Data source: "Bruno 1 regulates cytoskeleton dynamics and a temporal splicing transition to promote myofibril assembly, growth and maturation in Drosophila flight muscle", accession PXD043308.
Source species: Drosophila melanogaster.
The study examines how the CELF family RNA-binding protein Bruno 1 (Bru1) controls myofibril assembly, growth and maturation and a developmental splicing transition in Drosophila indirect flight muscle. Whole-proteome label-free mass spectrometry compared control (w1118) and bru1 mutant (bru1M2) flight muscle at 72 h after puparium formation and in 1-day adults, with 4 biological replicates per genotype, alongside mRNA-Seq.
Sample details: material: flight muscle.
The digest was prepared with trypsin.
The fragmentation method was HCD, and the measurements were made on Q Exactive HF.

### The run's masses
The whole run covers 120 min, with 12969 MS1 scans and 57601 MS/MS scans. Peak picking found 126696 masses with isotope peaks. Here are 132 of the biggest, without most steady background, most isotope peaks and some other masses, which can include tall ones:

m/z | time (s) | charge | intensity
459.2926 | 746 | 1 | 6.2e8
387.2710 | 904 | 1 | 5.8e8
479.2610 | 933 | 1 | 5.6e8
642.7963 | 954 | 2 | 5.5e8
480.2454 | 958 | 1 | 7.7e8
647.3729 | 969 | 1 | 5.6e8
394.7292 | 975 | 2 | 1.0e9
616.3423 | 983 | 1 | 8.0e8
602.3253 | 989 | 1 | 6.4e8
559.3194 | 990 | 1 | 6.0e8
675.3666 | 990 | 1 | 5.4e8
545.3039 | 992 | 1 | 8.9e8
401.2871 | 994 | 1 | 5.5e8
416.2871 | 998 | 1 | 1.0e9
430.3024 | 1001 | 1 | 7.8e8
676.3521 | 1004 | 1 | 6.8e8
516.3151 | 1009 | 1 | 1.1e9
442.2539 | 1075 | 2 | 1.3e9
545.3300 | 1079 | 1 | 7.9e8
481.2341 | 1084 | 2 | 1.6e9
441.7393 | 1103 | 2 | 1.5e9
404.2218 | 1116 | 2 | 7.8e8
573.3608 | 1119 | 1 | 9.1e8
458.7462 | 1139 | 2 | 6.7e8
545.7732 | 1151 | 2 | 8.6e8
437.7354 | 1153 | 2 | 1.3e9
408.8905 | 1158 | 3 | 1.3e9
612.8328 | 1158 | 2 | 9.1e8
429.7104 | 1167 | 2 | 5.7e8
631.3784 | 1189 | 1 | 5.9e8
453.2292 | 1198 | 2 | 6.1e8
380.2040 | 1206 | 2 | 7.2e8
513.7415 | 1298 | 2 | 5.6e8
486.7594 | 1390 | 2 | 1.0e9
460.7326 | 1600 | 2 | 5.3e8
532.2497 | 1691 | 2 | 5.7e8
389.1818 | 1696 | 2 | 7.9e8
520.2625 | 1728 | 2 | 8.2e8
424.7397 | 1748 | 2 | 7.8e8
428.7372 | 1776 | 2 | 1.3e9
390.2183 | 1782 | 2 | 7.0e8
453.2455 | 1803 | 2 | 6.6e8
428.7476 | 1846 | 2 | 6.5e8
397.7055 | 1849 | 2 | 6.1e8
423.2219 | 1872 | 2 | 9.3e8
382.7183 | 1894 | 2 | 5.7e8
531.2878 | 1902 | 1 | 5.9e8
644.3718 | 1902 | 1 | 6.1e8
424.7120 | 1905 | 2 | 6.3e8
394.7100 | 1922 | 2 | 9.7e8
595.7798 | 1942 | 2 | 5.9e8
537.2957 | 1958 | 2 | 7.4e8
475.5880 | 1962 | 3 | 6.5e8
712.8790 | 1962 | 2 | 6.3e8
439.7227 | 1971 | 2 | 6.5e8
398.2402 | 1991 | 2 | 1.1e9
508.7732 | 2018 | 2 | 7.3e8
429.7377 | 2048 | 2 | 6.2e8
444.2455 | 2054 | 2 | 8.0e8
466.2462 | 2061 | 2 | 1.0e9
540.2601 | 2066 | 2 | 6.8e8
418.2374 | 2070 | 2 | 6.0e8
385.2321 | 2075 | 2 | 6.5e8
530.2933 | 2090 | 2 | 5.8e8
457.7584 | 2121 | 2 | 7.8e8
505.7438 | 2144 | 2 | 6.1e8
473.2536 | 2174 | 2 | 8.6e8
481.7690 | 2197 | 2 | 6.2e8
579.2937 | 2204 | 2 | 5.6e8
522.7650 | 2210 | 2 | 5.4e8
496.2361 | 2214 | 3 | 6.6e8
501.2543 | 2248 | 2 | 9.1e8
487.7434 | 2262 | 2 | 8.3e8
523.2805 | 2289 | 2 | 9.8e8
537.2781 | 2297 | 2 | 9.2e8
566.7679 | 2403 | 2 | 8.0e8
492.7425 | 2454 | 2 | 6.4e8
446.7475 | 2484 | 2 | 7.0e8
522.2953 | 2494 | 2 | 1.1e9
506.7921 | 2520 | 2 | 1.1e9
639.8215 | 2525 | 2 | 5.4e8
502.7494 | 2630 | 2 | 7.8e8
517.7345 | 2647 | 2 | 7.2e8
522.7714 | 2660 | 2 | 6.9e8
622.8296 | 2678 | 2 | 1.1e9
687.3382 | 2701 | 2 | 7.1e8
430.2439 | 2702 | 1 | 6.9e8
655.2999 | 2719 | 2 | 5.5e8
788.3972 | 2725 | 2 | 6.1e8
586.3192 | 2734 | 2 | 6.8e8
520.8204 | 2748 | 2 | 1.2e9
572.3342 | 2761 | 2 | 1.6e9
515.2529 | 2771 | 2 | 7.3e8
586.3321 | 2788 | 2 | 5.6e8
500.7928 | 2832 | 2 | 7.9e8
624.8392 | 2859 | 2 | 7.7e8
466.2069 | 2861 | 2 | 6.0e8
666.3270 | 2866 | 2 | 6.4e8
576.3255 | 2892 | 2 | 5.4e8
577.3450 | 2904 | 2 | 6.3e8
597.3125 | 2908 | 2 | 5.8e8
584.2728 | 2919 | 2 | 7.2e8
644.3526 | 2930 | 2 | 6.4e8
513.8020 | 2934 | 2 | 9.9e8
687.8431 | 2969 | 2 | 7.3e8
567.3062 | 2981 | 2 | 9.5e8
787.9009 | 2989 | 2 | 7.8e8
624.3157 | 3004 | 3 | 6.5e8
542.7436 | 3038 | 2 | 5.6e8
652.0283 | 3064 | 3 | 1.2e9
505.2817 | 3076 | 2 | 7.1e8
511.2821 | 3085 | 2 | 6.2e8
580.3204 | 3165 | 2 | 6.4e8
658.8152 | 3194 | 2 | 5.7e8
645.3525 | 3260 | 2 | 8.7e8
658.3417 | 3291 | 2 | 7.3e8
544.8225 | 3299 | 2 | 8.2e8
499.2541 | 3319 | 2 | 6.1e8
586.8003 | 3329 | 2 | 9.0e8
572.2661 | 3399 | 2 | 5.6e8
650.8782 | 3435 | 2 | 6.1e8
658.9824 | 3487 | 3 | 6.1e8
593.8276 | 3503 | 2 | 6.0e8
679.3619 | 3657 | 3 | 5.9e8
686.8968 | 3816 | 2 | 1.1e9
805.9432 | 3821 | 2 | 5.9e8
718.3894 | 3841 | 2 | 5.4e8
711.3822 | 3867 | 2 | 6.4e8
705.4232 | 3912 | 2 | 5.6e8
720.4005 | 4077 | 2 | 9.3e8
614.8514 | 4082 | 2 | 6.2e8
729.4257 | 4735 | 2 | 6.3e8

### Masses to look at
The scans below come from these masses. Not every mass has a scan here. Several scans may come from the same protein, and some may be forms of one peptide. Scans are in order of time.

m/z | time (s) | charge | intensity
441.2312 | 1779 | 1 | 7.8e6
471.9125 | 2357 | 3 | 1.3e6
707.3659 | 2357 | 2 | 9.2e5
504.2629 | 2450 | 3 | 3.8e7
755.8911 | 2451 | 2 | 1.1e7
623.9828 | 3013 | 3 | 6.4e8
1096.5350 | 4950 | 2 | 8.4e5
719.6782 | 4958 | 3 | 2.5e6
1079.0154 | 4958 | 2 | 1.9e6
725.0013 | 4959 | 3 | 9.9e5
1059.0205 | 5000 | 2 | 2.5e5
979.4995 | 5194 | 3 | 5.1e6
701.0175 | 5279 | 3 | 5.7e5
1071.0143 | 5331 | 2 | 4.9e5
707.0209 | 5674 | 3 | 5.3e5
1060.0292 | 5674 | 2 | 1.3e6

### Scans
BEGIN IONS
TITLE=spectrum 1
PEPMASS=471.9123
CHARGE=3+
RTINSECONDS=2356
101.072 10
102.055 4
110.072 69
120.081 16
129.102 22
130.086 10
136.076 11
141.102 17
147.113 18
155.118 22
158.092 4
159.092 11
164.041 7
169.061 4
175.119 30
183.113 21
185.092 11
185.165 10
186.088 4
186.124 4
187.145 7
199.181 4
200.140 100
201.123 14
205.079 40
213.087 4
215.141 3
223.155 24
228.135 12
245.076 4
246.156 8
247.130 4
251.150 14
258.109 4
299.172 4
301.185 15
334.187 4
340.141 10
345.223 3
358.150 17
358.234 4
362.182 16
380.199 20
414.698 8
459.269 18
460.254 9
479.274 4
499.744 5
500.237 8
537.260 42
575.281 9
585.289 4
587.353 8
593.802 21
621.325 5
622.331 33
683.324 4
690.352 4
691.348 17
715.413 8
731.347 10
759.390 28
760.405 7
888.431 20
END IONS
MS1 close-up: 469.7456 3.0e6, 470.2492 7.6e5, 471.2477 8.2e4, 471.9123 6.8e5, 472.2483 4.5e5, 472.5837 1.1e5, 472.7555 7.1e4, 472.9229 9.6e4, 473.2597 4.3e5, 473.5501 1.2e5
Fragment matches:
ion	m/z
immonium Q	101.072
immonium E	102.055
immonium H	110.072
immonium Y	136.076
y1-NH3+	158.092
y1+	175.119
internal GQ	186.088
a2+	200.140
b2+	228.135
y2+	246.156
internal QE	258.109
internal IGQ	299.172
y3+	345.223
y6++	380.199
y4+	459.269
y8-H2O++	499.744
y8-NH3++	500.237
y9++	537.260
y10-NH3++	585.289
y10++	593.802
y5+	622.331
y6+	759.390
y7+	888.431
Best match: NIIGQEHYNVAR
ID confidence: very high
Next best: none

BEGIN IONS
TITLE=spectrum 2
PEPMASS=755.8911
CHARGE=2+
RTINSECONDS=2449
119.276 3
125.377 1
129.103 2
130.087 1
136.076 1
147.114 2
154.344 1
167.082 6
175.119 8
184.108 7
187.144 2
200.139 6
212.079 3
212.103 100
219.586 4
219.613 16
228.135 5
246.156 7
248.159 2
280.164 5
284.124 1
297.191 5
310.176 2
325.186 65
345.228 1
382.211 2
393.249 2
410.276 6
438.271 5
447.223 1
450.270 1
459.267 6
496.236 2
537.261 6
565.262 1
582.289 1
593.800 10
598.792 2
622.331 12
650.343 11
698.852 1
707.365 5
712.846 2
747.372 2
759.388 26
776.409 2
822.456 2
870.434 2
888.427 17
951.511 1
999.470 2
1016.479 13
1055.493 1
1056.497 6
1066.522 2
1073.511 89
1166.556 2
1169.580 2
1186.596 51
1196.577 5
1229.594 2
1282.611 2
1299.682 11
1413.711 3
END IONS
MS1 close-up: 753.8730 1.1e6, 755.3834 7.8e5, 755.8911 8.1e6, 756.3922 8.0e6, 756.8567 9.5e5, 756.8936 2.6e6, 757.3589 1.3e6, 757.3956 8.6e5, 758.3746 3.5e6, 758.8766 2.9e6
Against scan 1, this peptide measures about 97.05 Da heavier. Recurring here: that scan's y2+, y3+, y4+, y5+, y6+, y7+, y9++ and y10++. Moved by the same mass: that scan's b2+ to 325.186 (b3+ here).
Fragment matches:
ion	m/z
immonium Y	136.076
y1+	175.119
a2+	184.108
internal NI-CO	200.139
b2+	212.103
internal NI	228.135
y2+	246.156
a3+	297.191
b3+	325.186
y3+	345.228
a4+	410.276
b4+	438.271
y4+	459.267
y9++	537.261
y10++	593.800
y5+	622.331
y11++	650.343
y12-NH3++	698.852
y12++	707.365
precursor-NH3++	747.372
y6+	759.388
y7+	888.427
y8-NH3+	999.470
y8+	1016.479
y9-H2O+	1055.493
y9-NH3+	1056.497
y9+	1073.511
b10+	1166.556
y10-NH3+	1169.580
y10+	1186.596
y11+	1299.682
y12+	1413.711
Best match: PNIIGQEHYNVAR
ID confidence: very high
Next best: none

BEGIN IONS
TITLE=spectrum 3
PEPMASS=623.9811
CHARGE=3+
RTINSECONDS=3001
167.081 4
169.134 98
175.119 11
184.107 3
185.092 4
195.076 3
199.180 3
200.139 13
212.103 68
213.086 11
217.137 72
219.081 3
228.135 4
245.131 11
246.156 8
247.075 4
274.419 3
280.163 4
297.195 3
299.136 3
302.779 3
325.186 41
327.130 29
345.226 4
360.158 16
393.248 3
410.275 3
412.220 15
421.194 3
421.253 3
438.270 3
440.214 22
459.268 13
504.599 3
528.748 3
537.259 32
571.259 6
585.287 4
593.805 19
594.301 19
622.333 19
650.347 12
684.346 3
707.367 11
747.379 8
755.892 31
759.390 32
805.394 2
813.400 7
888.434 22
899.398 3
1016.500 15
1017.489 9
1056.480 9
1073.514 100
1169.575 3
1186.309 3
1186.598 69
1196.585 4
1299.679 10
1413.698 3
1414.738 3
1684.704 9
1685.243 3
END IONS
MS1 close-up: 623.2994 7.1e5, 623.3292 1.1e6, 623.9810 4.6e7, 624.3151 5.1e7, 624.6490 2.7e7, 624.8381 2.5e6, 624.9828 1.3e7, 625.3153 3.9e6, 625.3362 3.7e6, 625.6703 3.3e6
Compared with scan 2, this peptide measures about 359.15 Da heavier. The peaks in common include scan 2's y8+, y9+, y9++, y10+, y10++, y11+, y11++ and y12++. Moved by the same mass: scan 2's b2+ to 571.259 (b5+ here), b3+ to 684.346 (b6+ here).
Fragment matches:
ion	m/z
y1+	175.119
internal PN-CO	184.107
internal DP-CO	185.092
internal NI-CO	200.139
internal PN	212.103
internal DP	213.086
a2+	217.137
internal MD-CO	219.081
internal NI	228.135
b2+	245.131
y2+	246.156
internal MD	247.075
internal PNI	325.186
internal DPN	327.130
y3+	345.226
b3+	360.158
internal PNII	438.270
internal DPNI	440.214
y4+	459.268
y9-NH3++	528.748
y9++	537.259
b5+	571.259
y10-NH3++	585.287
y10++	593.805
y10++ iso1	594.301
y5+	622.333
y11++	650.347
b6+	684.346
y12++	707.367
y13-NH3++	747.379
y13++	755.892
y6+	759.390
y14++	813.400
y7+	888.434
y8+	1016.500
y9-NH3+	1056.480
y9+	1073.514
y10-NH3+	1169.575
y10+	1186.598
y11+	1299.679
Best match: IMDPNIIGQEHYNVAR
ID confidence: very high
Next best: none

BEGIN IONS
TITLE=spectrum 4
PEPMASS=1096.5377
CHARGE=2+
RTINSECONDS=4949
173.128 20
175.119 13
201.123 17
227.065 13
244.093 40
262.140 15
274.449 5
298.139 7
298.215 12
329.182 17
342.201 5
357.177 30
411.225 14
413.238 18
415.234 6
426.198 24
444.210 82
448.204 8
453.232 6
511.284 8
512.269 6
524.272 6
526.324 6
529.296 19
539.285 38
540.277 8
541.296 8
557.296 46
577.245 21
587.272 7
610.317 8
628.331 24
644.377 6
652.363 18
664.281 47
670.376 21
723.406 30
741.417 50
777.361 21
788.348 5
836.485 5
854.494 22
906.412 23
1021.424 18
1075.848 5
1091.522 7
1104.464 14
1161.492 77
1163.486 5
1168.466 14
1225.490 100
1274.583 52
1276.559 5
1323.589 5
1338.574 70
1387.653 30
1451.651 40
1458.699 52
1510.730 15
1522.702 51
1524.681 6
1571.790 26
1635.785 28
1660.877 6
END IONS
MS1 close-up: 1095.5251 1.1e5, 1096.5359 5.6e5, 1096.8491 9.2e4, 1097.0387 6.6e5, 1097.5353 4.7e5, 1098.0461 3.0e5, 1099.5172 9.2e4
Fragment matches:
ion	m/z
a2+	173.128
b2+	201.123
internal QD	244.093
y2+	262.140
internal IIA	298.215
b3+	329.182
internal DII	342.201
internal LQD	357.177
internal DIIA	413.238
b4-H2O+	426.198
b4+	444.210
y3+	448.204
a5+	529.296
b5-H2O+	539.285
b5+	557.296
y4+	577.245
b6-H2O+	652.363
y5+	664.281
b6+	670.376
b7-H2O+	723.406
b7+	741.417
y6+	777.361
b8-H2O+	836.485
b8+	854.494
y7+	906.412
y8+	1021.424
y9-CH4SO+	1104.464
y10-CH4SO+	1161.492
y9+	1168.466
y10+	1225.490
y11-CH4SO+	1274.583
y11+	1338.574
y12-CH4SO+	1387.653
y12+	1451.651
y13-CH4SO+	1458.699
y13+	1522.702
y14-CH4SO+	1571.790
y14+	1635.785
Best match: SLQDIIAILGM(ox)DELSEE(cam)DK
ID confidence: high
Next best: none

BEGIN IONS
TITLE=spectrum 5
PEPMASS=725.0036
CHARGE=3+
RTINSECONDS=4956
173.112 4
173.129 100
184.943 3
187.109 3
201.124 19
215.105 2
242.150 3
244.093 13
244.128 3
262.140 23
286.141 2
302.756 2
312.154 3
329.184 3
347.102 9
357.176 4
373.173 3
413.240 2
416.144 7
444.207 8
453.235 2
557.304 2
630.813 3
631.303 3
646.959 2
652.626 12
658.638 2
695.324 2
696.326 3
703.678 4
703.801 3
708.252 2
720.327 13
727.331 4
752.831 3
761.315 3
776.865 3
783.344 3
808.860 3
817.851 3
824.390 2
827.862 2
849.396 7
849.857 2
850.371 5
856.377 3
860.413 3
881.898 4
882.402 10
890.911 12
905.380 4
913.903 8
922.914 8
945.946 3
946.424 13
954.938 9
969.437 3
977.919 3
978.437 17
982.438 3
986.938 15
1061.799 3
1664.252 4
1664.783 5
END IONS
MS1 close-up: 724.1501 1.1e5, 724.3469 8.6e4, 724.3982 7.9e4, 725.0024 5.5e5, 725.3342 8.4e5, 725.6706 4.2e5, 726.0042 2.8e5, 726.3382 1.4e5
Fragment matches:
ion	m/z
a2+	173.129
b2+	201.124
internal LQ	242.150
internal QD	244.093
y2-H2O+	244.128
y2+	262.140
b3-NH3+	312.154
b3+	329.184
internal LQD	357.176
y3-H2O+	373.173
internal DIIA	413.240
b4+	444.207
b5+	557.304
y6+	720.327
y14-CH4SO++	776.865
y14++	808.860
y7+	849.396
y16-CH4SO++	890.911
y16-H2O++	913.903
y16++	922.914
y17-NH3++	978.437
y17++	986.938
Best match: SLQDIIAILGM(ox)DELSEEDK plus a potassium ion in place of a proton (+37.956 Da), site not determined
ID confidence: low
Next best: none

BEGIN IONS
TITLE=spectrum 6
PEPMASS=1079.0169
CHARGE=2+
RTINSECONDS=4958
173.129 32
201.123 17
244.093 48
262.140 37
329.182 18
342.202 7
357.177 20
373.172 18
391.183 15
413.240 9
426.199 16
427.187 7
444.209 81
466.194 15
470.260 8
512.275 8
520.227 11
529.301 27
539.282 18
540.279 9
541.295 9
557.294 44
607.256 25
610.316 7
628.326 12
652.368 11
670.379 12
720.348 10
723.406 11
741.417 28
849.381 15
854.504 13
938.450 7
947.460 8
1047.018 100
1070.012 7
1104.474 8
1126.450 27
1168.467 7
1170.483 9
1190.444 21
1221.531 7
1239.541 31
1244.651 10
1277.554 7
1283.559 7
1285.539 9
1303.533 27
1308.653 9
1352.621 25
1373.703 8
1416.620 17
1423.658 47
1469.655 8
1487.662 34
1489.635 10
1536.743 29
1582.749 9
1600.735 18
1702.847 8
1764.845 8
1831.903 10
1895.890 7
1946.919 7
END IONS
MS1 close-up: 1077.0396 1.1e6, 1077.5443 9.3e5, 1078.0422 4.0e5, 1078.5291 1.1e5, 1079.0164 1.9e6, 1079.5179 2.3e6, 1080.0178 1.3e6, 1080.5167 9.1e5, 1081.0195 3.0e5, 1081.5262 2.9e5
Compared with scan 4, this peptide measures about 35.04 Da lighter. The peaks in common include that scan's b2+, b3+, b4+, b5+, b6+, b7+, b8+ and y2+. Moved by the same mass: scan 4's y10+ to 1190.444, y11+ to 1303.533, y12+ to 1416.620, y13+ to 1487.662, y14+ to 1600.735.
Fragment matches:
ion	m/z
a2+	173.129
b2+	201.123
internal QD	244.093
y2+	262.140
b3+	329.182
internal DII	342.202
internal LQD	357.177
y3-H2O+	373.172
y3+	391.183
internal DIIA	413.240
b4-H2O+	426.199
b4-NH3+	427.187
b4+	444.209
internal LQDI	470.260
y4+	520.227
a5+	529.301
b5-H2O+	539.282
b5+	557.294
y5+	607.256
b6-H2O+	652.368
b6+	670.379
y6+	720.348
b7-H2O+	723.406
b7+	741.417
y7+	849.381
b8+	854.504
precursor-CH4SO++	1047.018
precursor-H2O++	1070.012
y10-CH4SO+	1126.450
y10+	1190.444
y11-CH4SO+	1239.541
b12-CH4SO+	1244.651
y11-H2O+	1285.539
y11+	1303.533
b12+	1308.653
y12-CH4SO+	1352.621
b13-CH4SO+	1373.703
y12+	1416.620
y13-CH4SO+	1423.658
y13-H2O+	1469.655
y13+	1487.662
y14-CH4SO+	1536.743
y14-H2O+	1582.749
y14+	1600.735
b16-CH4SO+	1702.847
y16-CH4SO+	1764.845
b17-CH4SO+	1831.903
b17+	1895.890
b18-CH4SO+	1946.919
Best match: SLQDIIAILGM(ox)DELSEEDK with a sodium ion in place of a proton (+21.982 Da) (unlocalised)
ID confidence: high
Next best: none

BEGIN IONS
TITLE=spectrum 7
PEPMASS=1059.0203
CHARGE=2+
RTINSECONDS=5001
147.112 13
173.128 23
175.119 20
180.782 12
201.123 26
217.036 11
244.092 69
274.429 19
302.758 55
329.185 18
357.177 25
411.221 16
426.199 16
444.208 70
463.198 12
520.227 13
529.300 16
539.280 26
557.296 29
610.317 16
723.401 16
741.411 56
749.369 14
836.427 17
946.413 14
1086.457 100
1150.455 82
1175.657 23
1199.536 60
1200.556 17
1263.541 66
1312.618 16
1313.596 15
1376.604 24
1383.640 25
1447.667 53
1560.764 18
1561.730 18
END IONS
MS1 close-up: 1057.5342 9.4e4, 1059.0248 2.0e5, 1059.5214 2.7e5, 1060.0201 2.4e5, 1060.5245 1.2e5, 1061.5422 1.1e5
Compared with scan 4, this peptide measures about 75.03 Da lighter. Shared peaks include that scan's b2+, b3+, b4+, b5+ and b7+. Moved by the same mass: that scan's y10+ to 1150.455, y11+ to 1263.541, y12+ to 1376.604, y13+ to 1447.667, y14+ to 1560.764.
Fragment matches:
ion	m/z
y1+	147.112
a2+	173.128
b2+	201.123
internal QD	244.092
b3+	329.185
internal LQD	357.177
b4-H2O+	426.199
b4+	444.208
y4+	520.227
a5+	529.300
b5-H2O+	539.280
b5+	557.296
b7-H2O+	723.401
b7+	741.411
y8+	946.413
y10-CH4SO+	1086.457
y10+	1150.455
y11-CH4SO+	1199.536
y11+	1263.541
y12+	1376.604
y13+	1447.667
y14+	1560.764
Best match: SLQDIIAILGM(ox)D(-h2o)ELSEEDK
ID confidence: low
Next best: SLQDIIAILGM(ox)DE(-h2o)LSEEDK (very low); SLQDIIAILGM(ox)DELS(-h2o)EEDK (very low)

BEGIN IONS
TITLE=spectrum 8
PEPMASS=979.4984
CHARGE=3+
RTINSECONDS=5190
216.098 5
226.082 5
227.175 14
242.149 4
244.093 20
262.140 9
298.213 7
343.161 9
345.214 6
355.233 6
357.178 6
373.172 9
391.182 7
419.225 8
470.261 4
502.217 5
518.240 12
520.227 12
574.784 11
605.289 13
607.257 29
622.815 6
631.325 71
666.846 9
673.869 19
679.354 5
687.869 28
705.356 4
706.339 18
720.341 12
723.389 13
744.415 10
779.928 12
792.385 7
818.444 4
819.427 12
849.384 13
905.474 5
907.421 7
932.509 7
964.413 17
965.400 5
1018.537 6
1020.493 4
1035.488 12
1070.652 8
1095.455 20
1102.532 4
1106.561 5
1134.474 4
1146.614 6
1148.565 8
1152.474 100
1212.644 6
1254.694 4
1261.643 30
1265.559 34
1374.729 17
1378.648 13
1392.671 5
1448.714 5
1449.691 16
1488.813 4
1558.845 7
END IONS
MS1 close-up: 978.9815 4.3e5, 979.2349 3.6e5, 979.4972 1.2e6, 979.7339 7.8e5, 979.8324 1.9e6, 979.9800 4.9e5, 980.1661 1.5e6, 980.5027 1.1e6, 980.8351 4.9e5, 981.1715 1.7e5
Against scan 6, this peptide measures about 779.45 Da heavier. Recurring here: scan 6's y2+, y3+, y4+, y5+, y6+ and y7+.
Fragment matches:
ion	m/z
internal QD-CO	216.098
b2+	227.175
internal LQ	242.149
internal QD	244.093
y2+	262.140
internal IIA	298.213
b3+	355.233
internal LQD	357.178
y3-H2O+	373.172
y3+	391.182
b4+	470.261
y4-H2O+	502.217
y4+	520.227
y5+	607.257
b10-NH3++	622.815
b10++	631.325
b11-NH3++	679.354
b11++	687.869
y6+	720.341
b12++	744.415
b13++	779.928
b6+	818.444
y7+	849.384
b7+	905.474
y8+	964.413
y9+	1095.455
y10-H2O+	1134.474
b9+	1146.614
y10+	1152.474
b10+	1261.643
y11+	1265.559
b11+	1374.729
y12+	1378.648
y13+	1449.691
b13+	1558.845
Best match: ILQDYK(cam)SLQDIIAILGMDELSEEDK
ID confidence: moderate
Next best: none

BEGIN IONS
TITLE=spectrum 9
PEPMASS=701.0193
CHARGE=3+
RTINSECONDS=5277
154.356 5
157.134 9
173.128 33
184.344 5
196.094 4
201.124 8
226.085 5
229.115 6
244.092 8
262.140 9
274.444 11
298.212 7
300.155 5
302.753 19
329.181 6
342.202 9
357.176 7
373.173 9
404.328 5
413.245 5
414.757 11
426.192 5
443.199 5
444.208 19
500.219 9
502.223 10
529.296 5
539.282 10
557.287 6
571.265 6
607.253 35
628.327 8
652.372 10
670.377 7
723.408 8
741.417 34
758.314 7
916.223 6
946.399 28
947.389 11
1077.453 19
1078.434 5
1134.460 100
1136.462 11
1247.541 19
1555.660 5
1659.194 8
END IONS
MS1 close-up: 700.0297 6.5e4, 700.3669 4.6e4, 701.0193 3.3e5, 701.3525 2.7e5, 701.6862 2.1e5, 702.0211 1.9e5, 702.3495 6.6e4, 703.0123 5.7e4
Compared with scan 4, the neutral mass is about 91.02 Da lighter. The peaks in common include that scan's b2+, b3+, b4+, b5+, b6+, b7+ and y2+. Moved by the same mass: that scan's y9+ to 1077.453, y10+ to 1134.460, y11+ to 1247.541.
Fragment matches:
ion	m/z
a2+	173.128
y3++	196.094
b2+	201.124
internal QD	244.092
y2+	262.140
internal IIA	298.212
b3+	329.181
internal DII	342.202
internal LQD	357.176
y3-H2O+	373.173
b4-H2O+	426.192
b4+	444.208
y4-H2O+	502.223
a5+	529.296
b5-H2O+	539.282
b5+	557.287
y5+	607.253
b6-H2O+	652.372
b6+	670.377
b7-H2O+	723.408
b7+	741.417
y8+	946.399
y9+	1077.453
y10+	1134.460
y11+	1247.541
Best match: SLQDIIAILGMD(-h2o)ELSEEDK
ID confidence: moderate
Next best: SLQDIIAILGMDE(-h2o)LSEEDK (very low)

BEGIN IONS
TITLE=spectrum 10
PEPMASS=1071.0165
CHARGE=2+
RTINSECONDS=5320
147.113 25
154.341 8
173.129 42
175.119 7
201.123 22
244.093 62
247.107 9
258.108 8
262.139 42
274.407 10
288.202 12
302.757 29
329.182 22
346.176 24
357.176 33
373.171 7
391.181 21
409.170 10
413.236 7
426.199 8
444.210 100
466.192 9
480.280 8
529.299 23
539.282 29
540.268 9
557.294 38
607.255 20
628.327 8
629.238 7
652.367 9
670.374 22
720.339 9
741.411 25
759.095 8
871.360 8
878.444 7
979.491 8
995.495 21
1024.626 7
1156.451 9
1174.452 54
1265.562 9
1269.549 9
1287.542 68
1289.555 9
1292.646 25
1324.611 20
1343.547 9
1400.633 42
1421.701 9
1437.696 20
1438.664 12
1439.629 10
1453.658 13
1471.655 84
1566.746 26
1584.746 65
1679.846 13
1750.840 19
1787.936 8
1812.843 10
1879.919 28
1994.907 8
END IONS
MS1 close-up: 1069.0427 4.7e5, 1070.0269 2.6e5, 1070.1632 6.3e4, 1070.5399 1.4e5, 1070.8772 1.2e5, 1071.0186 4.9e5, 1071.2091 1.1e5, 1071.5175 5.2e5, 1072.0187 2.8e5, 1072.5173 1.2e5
Against scan 6, this peptide measures about 16.00 Da lighter. Recurring here: that scan's b4+, b5+, b6+, b7+, y2+, y3+, y5+ and y6+. Moved by the same mass: scan 6's b17+ to 1879.919, y10+ to 1174.452, y11+ to 1287.542, y12+ to 1400.633, y13+ to 1471.655.
Fragment matches:
ion	m/z
y1+	147.113
a2+	173.129
b2+	201.123
internal QD	244.093
y2+	262.139
b3+	329.182
internal LQD	357.176
y3-H2O+	373.171
y3+	391.181
internal DIIA	413.236
b4-H2O+	426.199
b4+	444.210
a5+	529.299
b5-H2O+	539.282
b5-NH3+	540.268
b5+	557.294
y5+	607.255
b6-H2O+	652.367
b6+	670.374
y6+	720.339
b7+	741.411
y7+	871.360
y10-H2O+	1156.451
y10+	1174.452
y11-H2O+	1269.549
y11+	1287.542
y12+	1400.633
b13+	1421.701
y13-H2O+	1453.658
y13+	1471.655
y14-H2O+	1566.746
y14+	1584.746
y15-H2O+	1679.846
b16+	1750.840
y16+	1812.843
b17+	1879.919
b18+	1994.907
Best match: SLQDIIAILGMDELSEEDK and a sodium ion in place of a proton (+21.982 Da), position not fixed by the fragments
ID confidence: high
Next best: none

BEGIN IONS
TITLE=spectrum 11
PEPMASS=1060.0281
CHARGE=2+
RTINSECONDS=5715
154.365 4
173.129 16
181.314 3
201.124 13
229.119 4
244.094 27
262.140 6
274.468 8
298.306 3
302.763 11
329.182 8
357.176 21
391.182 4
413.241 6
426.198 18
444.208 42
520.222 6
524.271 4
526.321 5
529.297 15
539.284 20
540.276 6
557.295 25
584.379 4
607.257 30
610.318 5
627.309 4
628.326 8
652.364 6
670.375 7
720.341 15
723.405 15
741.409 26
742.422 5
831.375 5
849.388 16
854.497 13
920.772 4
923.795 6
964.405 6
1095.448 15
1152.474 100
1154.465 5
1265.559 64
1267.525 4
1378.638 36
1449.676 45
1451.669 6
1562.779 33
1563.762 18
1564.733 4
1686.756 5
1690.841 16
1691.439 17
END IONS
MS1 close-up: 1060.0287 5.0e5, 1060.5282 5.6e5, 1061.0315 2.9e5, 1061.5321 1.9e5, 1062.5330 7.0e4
Against scan 10, this peptide measures about 21.98 Da lighter. Recurring here: that scan's b4+, b5+, b6+, b7+, y2+, y3+, y5+ and y6+. Moved by the same mass: scan 10's y7+ to 849.388, y10+ to 1152.474, y11+ to 1265.559, y12+ to 1378.638, y13+ to 1449.676.
Fragment matches:
ion	m/z
a2+	173.129
b2+	201.124
internal DI	229.119
internal QD	244.094
y2+	262.140
b3+	329.182
internal LQD	357.176
y3+	391.182
internal DIIA	413.241
b4-H2O+	426.198
b4+	444.208
y4+	520.222
a5+	529.297
b5-H2O+	539.284
b5+	557.295
y5+	607.257
b6-H2O+	652.364
b6+	670.375
y6+	720.341
b7-H2O+	723.405
b7+	741.409
y7-H2O+	831.375
y7+	849.388
b8+	854.497
y8+	964.405
y9+	1095.448
y10+	1152.474
y11+	1265.559
y12+	1378.638
y13+	1449.676
y14+	1562.779
Best match: SLQDIIAILGMDELSEEDK
ID confidence: very high
Next best: none

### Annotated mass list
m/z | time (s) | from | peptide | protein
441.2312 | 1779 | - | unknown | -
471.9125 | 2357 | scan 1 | NIIGQEHYNVAR | ATPsynbeta
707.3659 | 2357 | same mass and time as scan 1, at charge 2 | NIIGQEHYNVAR | ATPsynbeta
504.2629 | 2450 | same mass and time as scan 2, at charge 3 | PNIIGQEHYNVAR | ATPsynbeta
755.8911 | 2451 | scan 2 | PNIIGQEHYNVAR | ATPsynbeta
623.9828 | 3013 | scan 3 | IMDPNIIGQEHYNVAR | ATPsynbeta
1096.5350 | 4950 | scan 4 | SLQDIIAILGM(ox)DELSEE(cam)DK | ATPsynbeta
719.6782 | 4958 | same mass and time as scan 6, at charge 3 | SLQDIIAILGM(ox)DELSEEDK + a sodium ion in place of a proton (+21.982 Da) (site open) | ATPsynbeta
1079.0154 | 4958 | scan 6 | SLQDIIAILGM(ox)DELSEEDK with a sodium ion in place of a proton (+21.982 Da) (unlocalised) | ATPsynbeta
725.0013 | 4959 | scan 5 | SLQDIIAILGM(ox)DELSEEDK and a potassium ion in place of a proton (+37.956 Da), position not fixed by the fragments (only a guess) | ATPsynbeta, if the peptide is right
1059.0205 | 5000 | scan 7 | SLQDIIAILGM(ox)D(-h2o)ELSEEDK (uncertain) | ATPsynbeta, if the peptide is right
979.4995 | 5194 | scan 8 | ILQDYK(cam)SLQDIIAILGMDELSEEDK (uncertain) | ATPsynbeta, if the peptide is right
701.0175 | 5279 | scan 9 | SLQDIIAILGMD(-h2o)ELSEEDK (site uncertain) | ATPsynbeta
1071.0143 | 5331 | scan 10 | SLQDIIAILGMDELSEEDK plus a sodium ion in place of a proton (+21.982 Da), site not determined | ATPsynbeta
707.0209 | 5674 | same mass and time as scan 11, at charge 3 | SLQDIIAILGMDELSEEDK | ATPsynbeta
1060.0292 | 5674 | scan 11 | SLQDIIAILGMDELSEEDK | ATPsynbeta

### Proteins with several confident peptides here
- Scans 1, 2, 3, 4, 6, 9, 10 and 11: 4 peptides of ATP synthase subunit beta, mitochondrial (ATPsynbeta, Q05825). These scans cover residues 384-399 and 410-428 of its 505 residues. Scans 5, 7 and 8 may belong here too.